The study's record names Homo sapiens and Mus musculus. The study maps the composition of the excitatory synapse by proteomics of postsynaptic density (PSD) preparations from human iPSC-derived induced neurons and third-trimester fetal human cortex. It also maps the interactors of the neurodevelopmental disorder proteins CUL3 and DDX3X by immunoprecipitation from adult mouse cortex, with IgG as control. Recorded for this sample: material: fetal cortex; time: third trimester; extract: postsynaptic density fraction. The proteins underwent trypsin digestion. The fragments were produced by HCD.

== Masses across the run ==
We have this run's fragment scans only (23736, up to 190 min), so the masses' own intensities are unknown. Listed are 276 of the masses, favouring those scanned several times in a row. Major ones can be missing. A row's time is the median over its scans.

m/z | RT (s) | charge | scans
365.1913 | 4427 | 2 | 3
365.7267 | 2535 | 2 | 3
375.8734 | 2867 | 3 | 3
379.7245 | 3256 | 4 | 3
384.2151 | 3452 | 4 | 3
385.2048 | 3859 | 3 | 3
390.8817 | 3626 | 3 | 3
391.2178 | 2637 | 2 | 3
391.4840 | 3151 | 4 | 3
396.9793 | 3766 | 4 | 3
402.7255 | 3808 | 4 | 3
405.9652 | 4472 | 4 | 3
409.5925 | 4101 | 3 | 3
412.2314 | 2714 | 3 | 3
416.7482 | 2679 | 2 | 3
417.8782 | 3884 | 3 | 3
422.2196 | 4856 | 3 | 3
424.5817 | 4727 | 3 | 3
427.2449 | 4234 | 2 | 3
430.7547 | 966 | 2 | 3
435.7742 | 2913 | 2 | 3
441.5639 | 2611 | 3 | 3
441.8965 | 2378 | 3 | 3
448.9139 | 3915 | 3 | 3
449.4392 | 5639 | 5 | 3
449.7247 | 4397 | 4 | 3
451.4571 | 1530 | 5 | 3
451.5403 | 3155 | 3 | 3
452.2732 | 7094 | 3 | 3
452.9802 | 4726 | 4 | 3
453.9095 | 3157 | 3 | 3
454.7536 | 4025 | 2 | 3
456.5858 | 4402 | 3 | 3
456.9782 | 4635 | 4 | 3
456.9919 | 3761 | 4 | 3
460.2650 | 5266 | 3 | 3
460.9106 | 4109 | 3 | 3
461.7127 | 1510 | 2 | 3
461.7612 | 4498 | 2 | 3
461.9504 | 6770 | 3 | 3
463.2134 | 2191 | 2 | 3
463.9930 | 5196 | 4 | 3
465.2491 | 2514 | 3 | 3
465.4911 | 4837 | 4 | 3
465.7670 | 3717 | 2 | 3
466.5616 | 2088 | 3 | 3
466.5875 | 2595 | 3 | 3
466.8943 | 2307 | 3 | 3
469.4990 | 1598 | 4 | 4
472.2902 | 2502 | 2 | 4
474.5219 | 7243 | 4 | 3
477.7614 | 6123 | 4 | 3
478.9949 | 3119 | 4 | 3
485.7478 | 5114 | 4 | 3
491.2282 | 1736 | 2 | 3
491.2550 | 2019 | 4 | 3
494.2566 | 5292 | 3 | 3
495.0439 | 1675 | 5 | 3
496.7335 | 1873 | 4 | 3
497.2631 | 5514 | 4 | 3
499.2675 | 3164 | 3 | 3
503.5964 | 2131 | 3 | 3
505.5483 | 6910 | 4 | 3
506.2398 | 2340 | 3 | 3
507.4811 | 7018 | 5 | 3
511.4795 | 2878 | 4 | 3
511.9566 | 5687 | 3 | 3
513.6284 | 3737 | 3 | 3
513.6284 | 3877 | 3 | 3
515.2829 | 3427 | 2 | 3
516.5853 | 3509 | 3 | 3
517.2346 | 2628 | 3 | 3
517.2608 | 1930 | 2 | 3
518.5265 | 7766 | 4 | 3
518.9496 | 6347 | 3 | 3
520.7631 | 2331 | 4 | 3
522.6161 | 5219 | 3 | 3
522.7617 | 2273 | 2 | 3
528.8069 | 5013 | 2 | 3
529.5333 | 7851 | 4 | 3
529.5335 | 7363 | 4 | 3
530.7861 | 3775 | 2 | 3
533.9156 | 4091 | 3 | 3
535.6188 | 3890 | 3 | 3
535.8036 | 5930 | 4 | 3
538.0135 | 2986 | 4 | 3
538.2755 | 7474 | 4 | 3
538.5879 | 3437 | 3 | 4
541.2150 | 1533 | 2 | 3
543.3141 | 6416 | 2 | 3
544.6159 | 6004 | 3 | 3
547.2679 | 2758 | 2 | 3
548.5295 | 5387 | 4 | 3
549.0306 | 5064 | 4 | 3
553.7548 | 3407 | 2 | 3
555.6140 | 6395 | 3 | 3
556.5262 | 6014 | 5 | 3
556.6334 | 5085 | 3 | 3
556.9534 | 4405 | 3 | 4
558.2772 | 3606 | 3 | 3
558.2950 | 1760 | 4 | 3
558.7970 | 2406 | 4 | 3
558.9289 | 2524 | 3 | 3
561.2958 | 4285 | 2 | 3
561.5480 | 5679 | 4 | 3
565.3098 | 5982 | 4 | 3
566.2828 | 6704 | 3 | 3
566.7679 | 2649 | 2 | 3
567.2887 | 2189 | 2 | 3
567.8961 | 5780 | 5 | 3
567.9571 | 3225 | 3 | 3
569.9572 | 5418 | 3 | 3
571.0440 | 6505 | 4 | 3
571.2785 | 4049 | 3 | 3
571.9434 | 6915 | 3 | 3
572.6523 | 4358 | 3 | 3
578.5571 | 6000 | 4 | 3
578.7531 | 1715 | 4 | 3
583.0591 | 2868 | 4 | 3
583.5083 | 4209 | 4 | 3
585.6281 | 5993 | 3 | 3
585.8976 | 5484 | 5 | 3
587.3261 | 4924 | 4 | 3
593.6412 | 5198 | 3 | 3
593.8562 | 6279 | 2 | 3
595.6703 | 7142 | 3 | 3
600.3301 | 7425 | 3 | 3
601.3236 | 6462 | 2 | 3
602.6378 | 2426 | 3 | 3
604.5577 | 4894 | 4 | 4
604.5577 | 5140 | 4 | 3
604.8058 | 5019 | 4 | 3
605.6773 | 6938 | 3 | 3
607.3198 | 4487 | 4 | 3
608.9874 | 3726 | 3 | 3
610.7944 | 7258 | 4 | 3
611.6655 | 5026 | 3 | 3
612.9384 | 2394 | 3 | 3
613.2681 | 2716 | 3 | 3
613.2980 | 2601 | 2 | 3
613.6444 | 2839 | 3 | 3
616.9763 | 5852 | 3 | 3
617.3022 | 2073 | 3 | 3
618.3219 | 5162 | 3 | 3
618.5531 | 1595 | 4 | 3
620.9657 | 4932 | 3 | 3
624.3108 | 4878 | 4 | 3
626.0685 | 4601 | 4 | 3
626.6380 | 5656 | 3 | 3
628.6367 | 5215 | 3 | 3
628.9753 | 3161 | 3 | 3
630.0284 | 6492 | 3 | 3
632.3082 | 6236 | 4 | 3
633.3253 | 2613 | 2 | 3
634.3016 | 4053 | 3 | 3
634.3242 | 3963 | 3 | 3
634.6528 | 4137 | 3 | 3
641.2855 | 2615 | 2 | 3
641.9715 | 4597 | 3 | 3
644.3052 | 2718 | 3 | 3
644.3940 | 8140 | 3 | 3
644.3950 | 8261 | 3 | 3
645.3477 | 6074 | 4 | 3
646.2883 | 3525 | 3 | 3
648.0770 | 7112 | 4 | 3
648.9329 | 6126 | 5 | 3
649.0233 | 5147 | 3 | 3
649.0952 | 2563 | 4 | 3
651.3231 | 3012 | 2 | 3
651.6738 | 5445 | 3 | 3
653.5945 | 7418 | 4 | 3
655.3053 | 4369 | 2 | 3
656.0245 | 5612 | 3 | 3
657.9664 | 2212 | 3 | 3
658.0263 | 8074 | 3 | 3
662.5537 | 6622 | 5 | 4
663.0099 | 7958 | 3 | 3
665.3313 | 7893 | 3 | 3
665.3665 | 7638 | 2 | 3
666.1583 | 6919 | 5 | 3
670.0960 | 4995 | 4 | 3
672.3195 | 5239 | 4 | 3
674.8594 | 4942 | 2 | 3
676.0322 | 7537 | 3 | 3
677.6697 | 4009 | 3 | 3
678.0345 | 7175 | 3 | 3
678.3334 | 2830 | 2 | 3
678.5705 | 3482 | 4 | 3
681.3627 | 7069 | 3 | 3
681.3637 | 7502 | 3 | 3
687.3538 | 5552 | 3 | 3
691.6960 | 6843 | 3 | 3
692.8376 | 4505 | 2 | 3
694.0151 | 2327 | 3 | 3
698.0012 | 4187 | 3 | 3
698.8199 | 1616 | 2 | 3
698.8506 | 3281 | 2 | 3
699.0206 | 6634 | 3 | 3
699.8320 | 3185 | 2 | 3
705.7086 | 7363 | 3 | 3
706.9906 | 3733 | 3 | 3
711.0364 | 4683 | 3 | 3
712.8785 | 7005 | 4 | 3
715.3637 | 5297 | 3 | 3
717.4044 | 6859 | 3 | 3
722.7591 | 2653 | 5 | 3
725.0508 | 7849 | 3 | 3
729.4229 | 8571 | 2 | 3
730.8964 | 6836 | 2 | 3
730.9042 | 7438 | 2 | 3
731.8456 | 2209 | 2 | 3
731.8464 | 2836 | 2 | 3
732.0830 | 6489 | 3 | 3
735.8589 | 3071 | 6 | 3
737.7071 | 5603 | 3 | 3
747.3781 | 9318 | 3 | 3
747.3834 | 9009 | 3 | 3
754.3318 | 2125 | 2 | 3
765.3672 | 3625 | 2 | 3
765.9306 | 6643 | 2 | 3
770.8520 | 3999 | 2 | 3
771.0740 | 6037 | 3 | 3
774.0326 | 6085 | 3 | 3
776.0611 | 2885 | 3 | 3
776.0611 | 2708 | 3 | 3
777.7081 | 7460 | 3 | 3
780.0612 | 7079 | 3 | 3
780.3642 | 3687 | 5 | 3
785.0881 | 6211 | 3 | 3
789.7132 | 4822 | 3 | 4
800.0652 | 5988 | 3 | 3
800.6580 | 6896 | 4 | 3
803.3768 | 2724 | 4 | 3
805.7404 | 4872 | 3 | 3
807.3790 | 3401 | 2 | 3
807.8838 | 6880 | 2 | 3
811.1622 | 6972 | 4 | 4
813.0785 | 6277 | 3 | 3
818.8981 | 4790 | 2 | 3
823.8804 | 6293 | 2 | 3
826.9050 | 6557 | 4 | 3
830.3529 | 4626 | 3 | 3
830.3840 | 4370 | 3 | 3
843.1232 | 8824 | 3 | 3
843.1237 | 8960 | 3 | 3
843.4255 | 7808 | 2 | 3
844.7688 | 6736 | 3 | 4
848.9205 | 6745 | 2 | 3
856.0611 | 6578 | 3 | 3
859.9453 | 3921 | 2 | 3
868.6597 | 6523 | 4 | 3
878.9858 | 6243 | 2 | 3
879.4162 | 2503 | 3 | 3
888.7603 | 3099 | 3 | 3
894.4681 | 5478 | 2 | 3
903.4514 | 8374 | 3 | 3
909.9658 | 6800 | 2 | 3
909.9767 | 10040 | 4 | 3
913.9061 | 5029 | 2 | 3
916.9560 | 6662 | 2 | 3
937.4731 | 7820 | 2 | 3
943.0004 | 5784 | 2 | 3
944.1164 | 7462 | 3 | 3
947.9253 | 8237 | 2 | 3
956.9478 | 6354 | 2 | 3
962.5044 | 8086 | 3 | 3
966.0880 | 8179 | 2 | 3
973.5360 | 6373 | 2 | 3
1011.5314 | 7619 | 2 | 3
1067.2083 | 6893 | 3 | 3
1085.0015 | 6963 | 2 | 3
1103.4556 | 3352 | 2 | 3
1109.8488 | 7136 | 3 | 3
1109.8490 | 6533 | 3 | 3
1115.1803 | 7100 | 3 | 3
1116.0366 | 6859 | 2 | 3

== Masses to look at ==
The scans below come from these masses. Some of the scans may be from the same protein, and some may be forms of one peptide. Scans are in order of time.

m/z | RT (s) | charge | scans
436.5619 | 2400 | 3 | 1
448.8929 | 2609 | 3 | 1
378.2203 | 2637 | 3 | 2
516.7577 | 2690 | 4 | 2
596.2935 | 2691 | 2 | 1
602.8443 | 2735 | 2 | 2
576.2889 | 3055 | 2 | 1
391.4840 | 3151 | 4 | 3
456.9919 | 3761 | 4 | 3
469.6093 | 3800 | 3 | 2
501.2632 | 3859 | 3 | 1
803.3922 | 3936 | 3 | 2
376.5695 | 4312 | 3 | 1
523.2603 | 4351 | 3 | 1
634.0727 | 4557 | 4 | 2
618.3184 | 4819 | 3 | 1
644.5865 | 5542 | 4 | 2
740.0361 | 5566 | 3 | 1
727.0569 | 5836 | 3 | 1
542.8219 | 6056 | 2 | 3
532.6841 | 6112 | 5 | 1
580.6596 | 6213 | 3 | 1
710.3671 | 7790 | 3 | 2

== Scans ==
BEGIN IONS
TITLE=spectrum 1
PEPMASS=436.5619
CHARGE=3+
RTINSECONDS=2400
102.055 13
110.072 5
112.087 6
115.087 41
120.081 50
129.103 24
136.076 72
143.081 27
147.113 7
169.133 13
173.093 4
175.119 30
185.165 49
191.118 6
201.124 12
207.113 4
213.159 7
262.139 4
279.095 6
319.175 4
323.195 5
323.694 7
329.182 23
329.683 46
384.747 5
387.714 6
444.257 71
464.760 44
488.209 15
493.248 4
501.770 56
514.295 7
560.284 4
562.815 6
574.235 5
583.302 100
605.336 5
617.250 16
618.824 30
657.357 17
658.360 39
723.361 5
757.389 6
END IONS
Best match: AAYDIEVNTRR
Certainty: almost certain
Also possible: none
From: Flotillin-1 (FLOT1, O75955)
Annotation: 175.119 y1, 323.195 y5²⁺, 387.714 y6²⁺, 444.257 y7²⁺, 501.770 y8²⁺, 583.302 y9²⁺, 618.824 y10²⁺, 143.081 b2, 757.389 y6-NH3, 115.087 a2, 279.095 YD internal, 102.055 imm. E, 112.087 imm. R-NH3, 136.076 imm. Y

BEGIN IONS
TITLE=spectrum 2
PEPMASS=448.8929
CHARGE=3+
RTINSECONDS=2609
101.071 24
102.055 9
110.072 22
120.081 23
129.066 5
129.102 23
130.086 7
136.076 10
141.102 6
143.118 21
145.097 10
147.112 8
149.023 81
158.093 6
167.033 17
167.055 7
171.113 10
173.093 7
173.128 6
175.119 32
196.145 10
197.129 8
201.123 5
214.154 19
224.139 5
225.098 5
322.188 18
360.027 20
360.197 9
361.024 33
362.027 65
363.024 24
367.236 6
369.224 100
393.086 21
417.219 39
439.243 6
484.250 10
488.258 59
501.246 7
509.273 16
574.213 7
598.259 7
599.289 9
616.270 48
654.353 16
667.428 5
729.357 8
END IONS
Best match: HSYIDLQAGGGAR
Certainty: almost certain
Also possible: none
From: Protein FAM171A2 (FAM171A2, A8MVW0)
Annotation: 175.119 y1, 360.197 y4, 417.219 y5, 488.258 y6, 225.098 b2, 501.246 b4, 616.270 b5, 729.357 b6, 158.093 y1-NH3, 599.289 y7-NH3, 598.259 b5-H2O, 101.071 imm. Q, 110.072 imm. H, 136.076 imm. Y

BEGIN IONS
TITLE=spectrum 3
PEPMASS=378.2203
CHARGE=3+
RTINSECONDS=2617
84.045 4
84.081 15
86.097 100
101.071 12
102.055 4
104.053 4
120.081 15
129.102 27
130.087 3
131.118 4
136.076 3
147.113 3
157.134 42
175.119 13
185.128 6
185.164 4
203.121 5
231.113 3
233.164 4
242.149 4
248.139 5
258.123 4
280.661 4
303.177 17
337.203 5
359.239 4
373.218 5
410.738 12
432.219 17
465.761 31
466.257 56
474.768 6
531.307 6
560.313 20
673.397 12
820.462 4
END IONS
Best match: ALQFLKEQR
Certainty: almost certain
Also possible: none
From: Spectrin beta chain, non-erythrocytic 1 (SPTBN1, Q01082) (or a close relative)
Annotation: 175.119 y1, 303.177 y2, 432.219 y3, 560.313 y4, 280.661 y4²⁺, 673.397 y5, 337.203 y5²⁺, 820.462 y6, 410.738 y6²⁺, 474.768 y7²⁺, 531.307 y8²⁺, 185.128 b2, 465.761 y7-H2O²⁺, 466.257 y7-NH3²⁺, 157.134 a2, 242.149 LQ internal, 84.045 imm. E-H2O, 84.081 imm. K-NH3, 86.097 imm. L/I, 101.071 imm. Q, 102.055 imm. E, 120.081 imm. F

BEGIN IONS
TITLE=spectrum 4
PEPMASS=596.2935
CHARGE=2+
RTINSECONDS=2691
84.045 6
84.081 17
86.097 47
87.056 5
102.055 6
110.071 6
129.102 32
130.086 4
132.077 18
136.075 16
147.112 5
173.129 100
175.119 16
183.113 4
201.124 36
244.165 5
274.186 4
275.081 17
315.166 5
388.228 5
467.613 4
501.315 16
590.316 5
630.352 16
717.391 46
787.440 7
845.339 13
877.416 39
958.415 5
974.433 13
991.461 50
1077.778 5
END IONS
Best match: SINC[Carbamidomethyl]SELNVR
Certainty: almost certain
Also possible: none
From: Tomoregulin-1 (TMEFF1, Q8IYR6)
Annotation: 175.119 y1, 274.186 y2, 388.228 y3, 501.315 y4, 630.352 y5, 717.391 y6, 877.416 y7, 991.461 y8, 201.124 b2, 315.166 b3, 974.433 y8-NH3, 183.113 b2-H2O, 173.129 a2, 275.081 NC[Carbamidomethyl] internal, 84.045 imm. E-H2O, 86.097 imm. L/I, 87.056 imm. N, 102.055 imm. E

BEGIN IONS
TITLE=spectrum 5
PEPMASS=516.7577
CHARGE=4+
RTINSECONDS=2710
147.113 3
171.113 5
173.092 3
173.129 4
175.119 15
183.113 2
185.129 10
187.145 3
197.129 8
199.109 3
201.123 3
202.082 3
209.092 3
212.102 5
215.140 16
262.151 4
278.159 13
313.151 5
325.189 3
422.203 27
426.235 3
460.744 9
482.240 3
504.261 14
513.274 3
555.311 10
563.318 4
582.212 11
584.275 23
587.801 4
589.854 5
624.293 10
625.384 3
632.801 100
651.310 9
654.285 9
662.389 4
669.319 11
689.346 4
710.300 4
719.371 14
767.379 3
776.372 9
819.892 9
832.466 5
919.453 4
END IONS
Best match: TPNLSSSLPC[Carbamidomethyl]SHLDSHRR
Certainty: almost certain
Also possible: none
From: Isoform 3 of Drebrin (DBN1, Q16643-3) (or a close relative)
Annotation: 175.119 y1, 555.311 y4, 278.159 y4²⁺, 460.744 y7²⁺, 504.261 y8²⁺, 584.275 y9²⁺, 632.801 y10²⁺, 422.203 y10³⁺, 689.346 y11²⁺, 776.372 y13²⁺, 819.892 y14²⁺, 199.109 b2, 313.151 b3, 426.235 b4, 624.293 y10-NH3²⁺, 669.319 b7-H2O, 171.113 a2, 173.129 LS-CO internal, 183.113 LS-H2O internal, 201.123 LS internal, 212.102 PN internal, 325.189 PNL internal

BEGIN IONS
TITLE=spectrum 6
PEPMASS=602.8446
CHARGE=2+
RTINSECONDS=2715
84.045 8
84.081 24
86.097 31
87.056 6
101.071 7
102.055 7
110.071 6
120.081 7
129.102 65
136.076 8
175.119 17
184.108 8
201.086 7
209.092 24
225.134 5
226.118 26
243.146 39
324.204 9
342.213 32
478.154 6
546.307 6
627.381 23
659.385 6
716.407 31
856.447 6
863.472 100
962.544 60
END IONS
Best match: NKVFGLQGVSR
Certainty: almost certain
Also possible: none
From: Dihydropyrimidinase-related protein 1 (CRMP1, Q14194)
Annotation: 175.119 y1, 716.407 y7, 863.472 y8, 962.544 y9, 243.146 b2, 342.213 b3, 546.307 b5, 659.385 b6, 225.134 b2-H2O, 226.118 b2-NH3, 324.204 b3-H2O, 87.056 a1, 84.045 imm. Q-NH3, 84.081 imm. K-NH3, 86.097 imm. L/I, 101.071 imm. Q, 120.081 imm. F

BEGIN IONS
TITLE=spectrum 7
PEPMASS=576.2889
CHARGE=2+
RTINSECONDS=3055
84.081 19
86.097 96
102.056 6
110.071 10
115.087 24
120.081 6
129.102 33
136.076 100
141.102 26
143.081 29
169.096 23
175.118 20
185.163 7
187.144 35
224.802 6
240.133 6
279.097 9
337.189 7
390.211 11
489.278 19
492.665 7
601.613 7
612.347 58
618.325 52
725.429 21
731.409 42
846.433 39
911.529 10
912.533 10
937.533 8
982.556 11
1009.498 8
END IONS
Best match: AAYDIEVNTR
Certainty: almost certain
Also possible: none
From: Flotillin-1 (FLOT1, O75955)
Annotation: 175.118 y1, 390.211 y3, 489.278 y4, 618.325 y5, 731.409 y6, 846.433 y7, 1009.498 y8, 143.081 b2, 115.087 a2, 279.097 YD internal, 86.097 imm. L/I, 102.056 imm. E, 136.076 imm. Y
Probable co-eluting peptide: APASVLPAATPR (2+, m/z 575.83): 169.096 b2, 240.133 b3, 612.347 y6, 725.429 y7, 911.529 y9

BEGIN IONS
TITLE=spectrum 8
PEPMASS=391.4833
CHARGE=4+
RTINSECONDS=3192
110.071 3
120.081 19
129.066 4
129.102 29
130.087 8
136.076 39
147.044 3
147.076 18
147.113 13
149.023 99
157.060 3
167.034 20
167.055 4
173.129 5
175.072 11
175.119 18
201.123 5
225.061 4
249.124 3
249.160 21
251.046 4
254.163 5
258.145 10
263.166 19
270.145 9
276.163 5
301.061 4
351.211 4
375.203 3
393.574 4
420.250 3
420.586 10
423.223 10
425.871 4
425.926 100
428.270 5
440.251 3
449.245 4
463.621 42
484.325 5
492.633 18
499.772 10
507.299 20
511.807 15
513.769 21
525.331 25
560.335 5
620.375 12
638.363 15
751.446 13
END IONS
Best match: SSLPRPSSILPPRR
Certainty: almost certain
Also possible: none
From: Microtubule-associated protein 2 (MAP2, P11137)
Annotation: 175.119 y1, 428.270 y3, 525.331 y4, 263.166 y4²⁺, 511.807 y9²⁺, 393.574 y10³⁺, 425.926 y11³⁺, 463.621 y12³⁺, 492.633 y13³⁺, 175.072 b2, 638.363 b6, 157.060 b2-H2O, 270.145 b3-H2O, 147.076 a2, 173.129 SL-CO internal, 201.123 SL internal, 254.163 PR internal, 351.211 PRP internal

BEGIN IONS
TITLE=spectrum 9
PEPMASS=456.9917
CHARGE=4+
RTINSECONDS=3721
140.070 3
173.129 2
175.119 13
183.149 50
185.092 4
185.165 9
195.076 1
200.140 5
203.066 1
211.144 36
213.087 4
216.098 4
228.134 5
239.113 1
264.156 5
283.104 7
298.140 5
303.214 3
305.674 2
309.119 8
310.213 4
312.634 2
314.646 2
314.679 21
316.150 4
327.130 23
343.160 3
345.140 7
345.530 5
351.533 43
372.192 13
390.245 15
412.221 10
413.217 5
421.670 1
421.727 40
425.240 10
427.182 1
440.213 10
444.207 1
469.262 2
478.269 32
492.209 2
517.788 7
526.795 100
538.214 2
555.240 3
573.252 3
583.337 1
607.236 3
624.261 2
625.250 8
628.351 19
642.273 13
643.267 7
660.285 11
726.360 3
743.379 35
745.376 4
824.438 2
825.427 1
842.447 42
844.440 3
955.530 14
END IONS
Best match: ETNLDSLPLVDTHSKR
Certainty: almost certain
Also possible: none
From: Vimentin (VIM, P08670)
Annotation: 175.119 y1, 303.214 y2, 390.245 y3, 264.156 y4²⁺, 628.351 y5, 314.679 y5²⁺, 743.379 y6, 372.192 y6²⁺, 842.447 y7, 421.727 y7²⁺, 955.530 y8, 478.269 y8²⁺, 526.795 y9²⁺, 351.533 y9³⁺, 583.337 y10²⁺, 345.140 b3, 573.252 b5, 660.285 b6, 305.674 y5-H2O²⁺, 824.438 y7-H2O, 825.427 y7-NH3, 413.217 y7-NH3²⁺, 469.262 y8-H2O²⁺, 517.788 y9-H2O²⁺, 213.087 b2-H2O, 327.130 b3-H2O, 440.213 b4-H2O, 555.240 b5-H2O, 642.273 b6-H2O, 183.149 LP-CO internal, 200.140 NL-CO internal, 203.066 DS internal, 211.144 LP internal, 216.098 TN internal, 228.134 NL internal, 239.113 TH internal, 298.140 LDS-H2O internal, 310.213 PLV internal, 316.150 LDS internal, 343.160 NLD internal, 425.240 PLVD internal, 444.207 TNLD internal

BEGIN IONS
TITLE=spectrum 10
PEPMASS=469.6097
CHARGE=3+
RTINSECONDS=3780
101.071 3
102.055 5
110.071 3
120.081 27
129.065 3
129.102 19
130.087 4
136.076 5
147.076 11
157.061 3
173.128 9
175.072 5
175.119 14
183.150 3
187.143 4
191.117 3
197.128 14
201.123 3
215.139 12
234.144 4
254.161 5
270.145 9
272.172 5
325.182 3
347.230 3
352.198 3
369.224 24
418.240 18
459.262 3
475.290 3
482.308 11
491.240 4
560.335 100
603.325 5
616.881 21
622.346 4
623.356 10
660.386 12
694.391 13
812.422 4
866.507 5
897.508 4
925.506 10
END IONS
Against scan 8, the neutral mass is about 156.10 Da lighter. The peaks in common include scan 8's b2 and y1. Moved by the same mass: that scan's y3 to 272.172 (y2 here), y4 to 369.224 (y3 here).
Best match: SSLPRPSSILPPR
Certainty: almost certain
Also possible: none
From: Microtubule-associated protein 2 (MAP2, P11137)
Annotation: 175.119 y1, 272.172 y2, 369.224 y3, 482.308 y4, 866.507 y8, 560.335 y10²⁺, 616.881 y11²⁺, 660.386 y12²⁺, 175.072 b2, 812.422 b8, 925.506 b9, 254.161 y2-H2O, 352.198 y3-NH3, 157.061 b2-H2O, 270.145 b3-H2O, 147.076 a2, 173.128 SL-CO internal, 201.123 SL internal

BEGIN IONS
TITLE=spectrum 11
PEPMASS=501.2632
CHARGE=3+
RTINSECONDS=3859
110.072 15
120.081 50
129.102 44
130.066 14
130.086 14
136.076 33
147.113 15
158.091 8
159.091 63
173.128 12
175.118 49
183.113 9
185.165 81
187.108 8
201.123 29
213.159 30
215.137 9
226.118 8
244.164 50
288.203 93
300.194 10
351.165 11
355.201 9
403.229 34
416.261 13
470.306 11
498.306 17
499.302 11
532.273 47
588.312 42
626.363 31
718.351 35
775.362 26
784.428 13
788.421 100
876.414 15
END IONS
Best match: LREVQTGWEDLR
Certainty: almost certain
Also possible: none
From: Spectrin beta chain, non-erythrocytic 2 (SPTBN2, O15020)
Annotation: 175.118 y1, 288.203 y2, 403.229 y3, 532.273 y4, 718.351 y5, 775.362 y6, 876.414 y7, 498.306 b4, 626.363 b5, 784.428 b7, 158.091 y1-NH3, 351.165 y5-NH3²⁺, 355.201 b6-H2O²⁺, 470.306 a4, 159.091 imm. W

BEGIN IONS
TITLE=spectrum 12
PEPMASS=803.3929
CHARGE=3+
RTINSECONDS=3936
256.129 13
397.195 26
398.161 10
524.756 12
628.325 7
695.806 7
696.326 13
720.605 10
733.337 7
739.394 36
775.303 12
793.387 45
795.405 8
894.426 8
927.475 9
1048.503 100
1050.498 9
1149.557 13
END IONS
Best match: SGTSTPTTPGSTAITPGTPPSYSSR
Certainty: highly likely
Also possible: none
From: Microtubule-associated protein 2 (MAP2, P11137)
Annotation: 696.326 y6, 793.387 y7, 397.195 y7²⁺, 894.426 y8, 1048.503 y10, 524.756 y10²⁺, 1149.557 y11, 733.337 b8, 256.129 TPG internal

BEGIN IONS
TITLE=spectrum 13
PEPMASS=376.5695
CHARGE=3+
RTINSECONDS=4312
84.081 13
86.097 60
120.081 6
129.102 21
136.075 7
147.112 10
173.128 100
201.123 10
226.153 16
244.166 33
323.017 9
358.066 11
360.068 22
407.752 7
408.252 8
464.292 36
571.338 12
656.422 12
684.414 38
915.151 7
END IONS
Best match: SLLGRPFLPK
Certainty: highly likely
Also possible: none
From: Prickle-like protein 2 (PRICKLE2, Q7Z3G6)
Annotation: 147.112 y1, 244.166 y2, 407.752 y7²⁺, 464.292 y8²⁺, 201.123 b2, 129.102 y1-H2O, 226.153 y2-H2O, 173.128 a2, 84.081 imm. K-NH3, 86.097 imm. L/I, 120.081 imm. F

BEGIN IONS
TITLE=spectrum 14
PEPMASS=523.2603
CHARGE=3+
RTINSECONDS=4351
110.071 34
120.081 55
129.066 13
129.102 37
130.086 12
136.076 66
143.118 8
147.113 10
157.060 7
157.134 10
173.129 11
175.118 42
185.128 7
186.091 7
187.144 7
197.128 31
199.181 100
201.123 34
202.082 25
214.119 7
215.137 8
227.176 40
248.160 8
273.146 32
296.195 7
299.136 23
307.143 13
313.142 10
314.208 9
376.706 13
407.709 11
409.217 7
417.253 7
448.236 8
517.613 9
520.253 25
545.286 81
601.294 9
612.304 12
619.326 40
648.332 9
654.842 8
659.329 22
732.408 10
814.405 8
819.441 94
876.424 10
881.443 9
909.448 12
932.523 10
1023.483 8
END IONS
Best match: FLRDFTENPC[Carbamidomethyl]LR
Certainty: highly likely
Also possible: none
From: GDNF family receptor alpha-2 (GFRA2, O00451)
Annotation: 175.118 y1, 448.236 y3, 545.286 y4, 273.146 y4²⁺, 659.329 y5, 417.253 b3, 909.448 b7, 1023.483 b8, 520.253 RDFT internal, 120.081 imm. F

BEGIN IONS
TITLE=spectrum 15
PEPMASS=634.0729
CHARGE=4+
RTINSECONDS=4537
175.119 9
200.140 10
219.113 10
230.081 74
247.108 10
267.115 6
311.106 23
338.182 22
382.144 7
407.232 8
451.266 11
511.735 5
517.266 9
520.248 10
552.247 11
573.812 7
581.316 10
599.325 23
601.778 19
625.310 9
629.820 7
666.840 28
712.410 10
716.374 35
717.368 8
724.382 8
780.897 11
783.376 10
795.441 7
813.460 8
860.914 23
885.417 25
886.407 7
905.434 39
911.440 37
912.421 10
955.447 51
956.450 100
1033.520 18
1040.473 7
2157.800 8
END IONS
Best match: RQVQSLTC[Carbamidomethyl]EVDALKGTNESLER
Certainty: highly likely
Also possible: none
From: Vimentin (VIM, P08670)
Annotation: 175.119 y1, 905.434 y8, 1033.520 y9, 517.266 y9²⁺, 573.812 y10²⁺, 666.840 y12²⁺, 716.374 y13²⁺, 780.897 y14²⁺, 860.914 y15²⁺, 911.440 y16²⁺, 599.325 b5, 712.410 b6, 813.460 b7, 407.232 b7²⁺, 581.316 b5-H2O, 795.441 b7-H2O, 956.450 b8-NH3, 629.820 parent-NH3⁴⁺

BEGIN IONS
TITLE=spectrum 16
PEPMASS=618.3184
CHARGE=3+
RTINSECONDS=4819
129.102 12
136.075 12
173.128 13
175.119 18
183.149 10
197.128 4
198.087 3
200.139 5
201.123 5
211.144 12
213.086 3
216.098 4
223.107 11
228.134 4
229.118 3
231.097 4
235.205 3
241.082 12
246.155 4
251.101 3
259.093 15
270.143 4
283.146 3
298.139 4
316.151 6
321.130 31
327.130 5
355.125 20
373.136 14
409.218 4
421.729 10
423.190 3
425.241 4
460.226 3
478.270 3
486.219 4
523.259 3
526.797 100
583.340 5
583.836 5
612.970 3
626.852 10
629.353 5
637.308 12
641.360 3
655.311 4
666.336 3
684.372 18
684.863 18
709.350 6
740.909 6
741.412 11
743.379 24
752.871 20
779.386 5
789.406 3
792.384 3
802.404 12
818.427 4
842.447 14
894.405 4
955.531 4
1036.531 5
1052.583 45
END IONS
Relative to scan 9, this peptide measures about 28.00 Da heavier. Shared peaks include scan 9's y1, y6, y7, y7²⁺, y8, y8²⁺, y9²⁺ and y10²⁺. Shifted by that mass: that scan's b3 to 373.136.
Best match: [Formyl]-ETNLDSLPLVDTHSKR
Certainty: more likely than not
Also possible: ET[Formyl]NLDSLPLVDTHSKR, less likely
From: Vimentin (VIM, P08670)
Annotation (best match): 175.119 y1, 743.379 y6, 842.447 y7, 421.729 y7²⁺, 955.531 y8, 478.270 y8²⁺, 1052.583 y9, 526.797 y9²⁺, 583.340 y10²⁺, 626.852 y11²⁺, 684.372 y12²⁺, 740.909 y13²⁺, 259.093 b2, 373.136 b3, 486.219 b4, 241.082 b2-H2O, 355.125 b3-H2O, 231.097 a2, 173.128 SL-CO internal, 183.149 LP-CO internal, 198.087 TN-H2O internal, 200.139 NL-CO internal, 201.123 SL internal, 211.144 LP internal, 216.098 TN internal, 228.134 NL internal, 229.118 LD internal, 298.139 LDS-H2O internal, 316.151 LDS internal, 425.241 PLVD internal, 583.836 y10²⁺+i

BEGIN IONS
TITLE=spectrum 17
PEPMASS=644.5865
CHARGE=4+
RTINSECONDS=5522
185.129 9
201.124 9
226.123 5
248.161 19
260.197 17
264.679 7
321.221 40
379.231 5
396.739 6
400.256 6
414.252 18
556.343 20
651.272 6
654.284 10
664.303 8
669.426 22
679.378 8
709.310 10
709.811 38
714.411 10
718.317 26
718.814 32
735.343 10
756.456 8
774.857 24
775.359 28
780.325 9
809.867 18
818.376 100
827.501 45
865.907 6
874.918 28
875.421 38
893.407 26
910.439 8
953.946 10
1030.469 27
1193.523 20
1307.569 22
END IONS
Best match: KKDALLSALSIQNYHLEC[Carbamidomethyl]NETK
Certainty: almost certain
Also possible: none
From: Spectrin beta chain, non-erythrocytic 1 (SPTBN1, Q01082)
Annotation: 248.161 y2, 651.272 y5, 780.325 y6, 893.407 y7, 1030.469 y8, 1193.523 y9, 1307.569 y10, 654.284 y10²⁺, 718.317 y11²⁺, 774.857 y12²⁺, 818.376 y13²⁺, 874.918 y14²⁺, 910.439 y15²⁺, 953.946 y16²⁺, 556.343 b5, 669.426 b6, 756.456 b7, 827.501 b8, 414.252 b8²⁺, 709.310 y11-H2O²⁺, 709.811 y11-NH3²⁺, 809.867 y13-NH3²⁺, 865.907 y14-H2O²⁺, 185.129 AL internal, 201.124 LS internal, 718.814 y11²⁺+i, 775.359 y12²⁺+i, 875.421 y14²⁺+i

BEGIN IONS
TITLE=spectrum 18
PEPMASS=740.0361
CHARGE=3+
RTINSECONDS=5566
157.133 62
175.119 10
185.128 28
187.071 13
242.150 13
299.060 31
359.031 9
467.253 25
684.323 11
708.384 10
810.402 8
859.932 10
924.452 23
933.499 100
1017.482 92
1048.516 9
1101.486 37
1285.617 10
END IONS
Best match: ALGEEVTRDQADPQC[Carbamidomethyl]LFLR
Certainty: almost certain
Also possible: none
From: Spectrin beta chain, non-erythrocytic 2 (SPTBN2, O15020)
Annotation: 175.119 y1, 708.384 y5, 933.499 y7, 467.253 y7²⁺, 1048.516 y8, 810.402 y13²⁺, 859.932 y14²⁺, 924.452 y15²⁺, 1017.482 y17²⁺, 185.128 b2, 242.150 b3, 1285.617 b12, 157.133 a2, 187.071 GE internal

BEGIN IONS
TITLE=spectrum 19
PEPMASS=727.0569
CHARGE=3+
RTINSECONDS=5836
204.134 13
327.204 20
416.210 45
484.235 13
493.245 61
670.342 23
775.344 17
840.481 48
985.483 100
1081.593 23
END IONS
Best match: VDKEAALLPSGLPLEETPDGK
Certainty: highly likely
Also possible: none
From: MAM domain-containing glycosylphosphatidylinositol anchor protein 1 (MDGA1, Q8NFP4)
Annotation: 204.134 y2, 416.210 y4, 775.344 y7, 985.483 y9, 493.245 y9²⁺, 670.342 y13²⁺, 840.481 b8, 1081.593 b11, 484.235 y9-H2O²⁺

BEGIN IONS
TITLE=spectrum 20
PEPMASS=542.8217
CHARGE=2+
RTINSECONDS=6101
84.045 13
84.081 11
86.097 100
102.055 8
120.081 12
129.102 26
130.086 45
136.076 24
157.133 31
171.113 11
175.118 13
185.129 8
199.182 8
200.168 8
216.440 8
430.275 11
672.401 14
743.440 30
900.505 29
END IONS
Best match: ALVEVTPSLR
Certainty: highly likely
Also possible: none
From: Phosphatidylinositol-specific phospholipase C, X domain containing 1 (Plcxd1, D3Z5Z4, Mus musculus)
Annotation: 175.118 y1, 672.401 y6, 900.505 y8, 185.129 b2, 157.133 a2, 84.045 imm. E-H2O, 86.097 imm. L/I, 102.055 imm. E

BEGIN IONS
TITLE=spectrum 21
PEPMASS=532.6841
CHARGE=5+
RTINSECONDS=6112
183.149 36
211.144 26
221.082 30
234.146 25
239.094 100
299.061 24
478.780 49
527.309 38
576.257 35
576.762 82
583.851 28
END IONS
Best match: KKGPLVFGEPIAASLGTDGTHYWSK
Certainty: about even
Also possible: none
From: Dihydropyrimidinase-related protein 1 (CRMP1, Q14194), if the peptide is right
Annotation: 234.146 y2, 576.257 y10²⁺, 478.780 b9²⁺, 527.309 b10²⁺, 583.851 b11²⁺

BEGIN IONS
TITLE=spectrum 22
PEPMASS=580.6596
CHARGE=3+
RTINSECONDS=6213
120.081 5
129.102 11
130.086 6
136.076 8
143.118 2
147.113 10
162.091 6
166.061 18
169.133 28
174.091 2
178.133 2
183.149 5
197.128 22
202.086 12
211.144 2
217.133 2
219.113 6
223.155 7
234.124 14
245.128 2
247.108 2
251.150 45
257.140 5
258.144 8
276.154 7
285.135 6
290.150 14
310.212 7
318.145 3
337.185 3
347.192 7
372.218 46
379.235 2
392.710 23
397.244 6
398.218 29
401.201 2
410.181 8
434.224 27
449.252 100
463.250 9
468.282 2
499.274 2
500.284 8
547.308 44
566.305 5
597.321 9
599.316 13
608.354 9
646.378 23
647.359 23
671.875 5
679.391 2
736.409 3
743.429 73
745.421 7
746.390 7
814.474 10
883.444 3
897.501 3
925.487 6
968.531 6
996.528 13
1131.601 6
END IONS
Best match: no peptide assigned

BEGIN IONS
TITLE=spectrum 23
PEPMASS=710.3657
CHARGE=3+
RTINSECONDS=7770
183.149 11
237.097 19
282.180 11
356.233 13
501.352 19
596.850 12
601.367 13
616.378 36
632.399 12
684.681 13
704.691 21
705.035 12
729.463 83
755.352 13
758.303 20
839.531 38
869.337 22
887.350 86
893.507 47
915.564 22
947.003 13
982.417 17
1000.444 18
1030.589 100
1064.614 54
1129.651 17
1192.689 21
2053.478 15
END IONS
Best match: unassigned

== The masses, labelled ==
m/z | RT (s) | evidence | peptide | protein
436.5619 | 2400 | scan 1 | AAYDIEVNTRR | FLOT1
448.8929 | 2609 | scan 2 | HSYIDLQAGGGAR | FAM171A2
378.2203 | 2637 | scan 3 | ALQFLKEQR | SPTBN1 (or a close relative)
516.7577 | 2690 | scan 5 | TPNLSSSLPC[Carbamidomethyl]SHLDSHRR | DBN1 (or a close relative)
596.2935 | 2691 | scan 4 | SINC[Carbamidomethyl]SELNVR | TMEFF1
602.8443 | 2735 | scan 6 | NKVFGLQGVSR | CRMP1
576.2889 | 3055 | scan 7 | AAYDIEVNTR | FLOT1
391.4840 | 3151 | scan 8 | SSLPRPSSILPPRR | MAP2
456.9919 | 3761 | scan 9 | ETNLDSLPLVDTHSKR | VIM
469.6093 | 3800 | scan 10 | SSLPRPSSILPPR | MAP2
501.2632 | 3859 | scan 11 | LREVQTGWEDLR | SPTBN2
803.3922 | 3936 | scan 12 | SGTSTPTTPGSTAITPGTPPSYSSR | MAP2
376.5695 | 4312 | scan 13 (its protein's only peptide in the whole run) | SLLGRPFLPK | PRICKLE2 (rests on one peptide)
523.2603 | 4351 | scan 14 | FLRDFTENPC[Carbamidomethyl]LR | GFRA2
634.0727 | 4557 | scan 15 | RQVQSLTC[Carbamidomethyl]EVDALKGTNESLER | VIM
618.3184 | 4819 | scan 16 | [Formyl]-ETNLDSLPLVDTHSKR (site uncertain) | VIM
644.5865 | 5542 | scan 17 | KKDALLSALSIQNYHLEC[Carbamidomethyl]NETK | SPTBN1
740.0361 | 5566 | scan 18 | ALGEEVTRDQADPQC[Carbamidomethyl]LFLR | SPTBN2
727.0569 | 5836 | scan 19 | VDKEAALLPSGLPLEETPDGK | MDGA1
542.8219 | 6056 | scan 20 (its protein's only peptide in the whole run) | ALVEVTPSLR | Plcxd1 (rests on one peptide)
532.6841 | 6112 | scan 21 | KKGPLVFGEPIAASLGTDGTHYWSK (uncertain) | CRMP1, if the peptide is right
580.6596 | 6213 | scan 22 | no label | -
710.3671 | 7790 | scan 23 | no label | -

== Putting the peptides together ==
- Scans 1 and 7: 2 peptides of Flotillin-1 (FLOT1, O75955). These scans cover residues 221-231 of its 427 residues.
- Scans 3 and 17: 2 peptides of Spectrin beta chain, non-erythrocytic 1 (SPTBN1, Q01082). These scans cover residues 119-127 and 947-968 of its 2364 residues. 1 of the peptides could also come from a close relative.
- Scans 8, 10 and 12: 3 peptides of Microtubule-associated protein 2 (MAP2, P11137). These scans cover residues 1539-1552 and 1588-1612 of its 1827 residues.
- Scans 9, 15 and 16: 2 peptides of Vimentin (VIM, P08670). These scans cover residues 321-342 and 425-440 of its 466 residues.
- Scans 11 and 18: 2 peptides of Spectrin beta chain, non-erythrocytic 2 (SPTBN2, O15020). These scans cover residues 1040-1051 and 1126-1144 of its 2390 residues.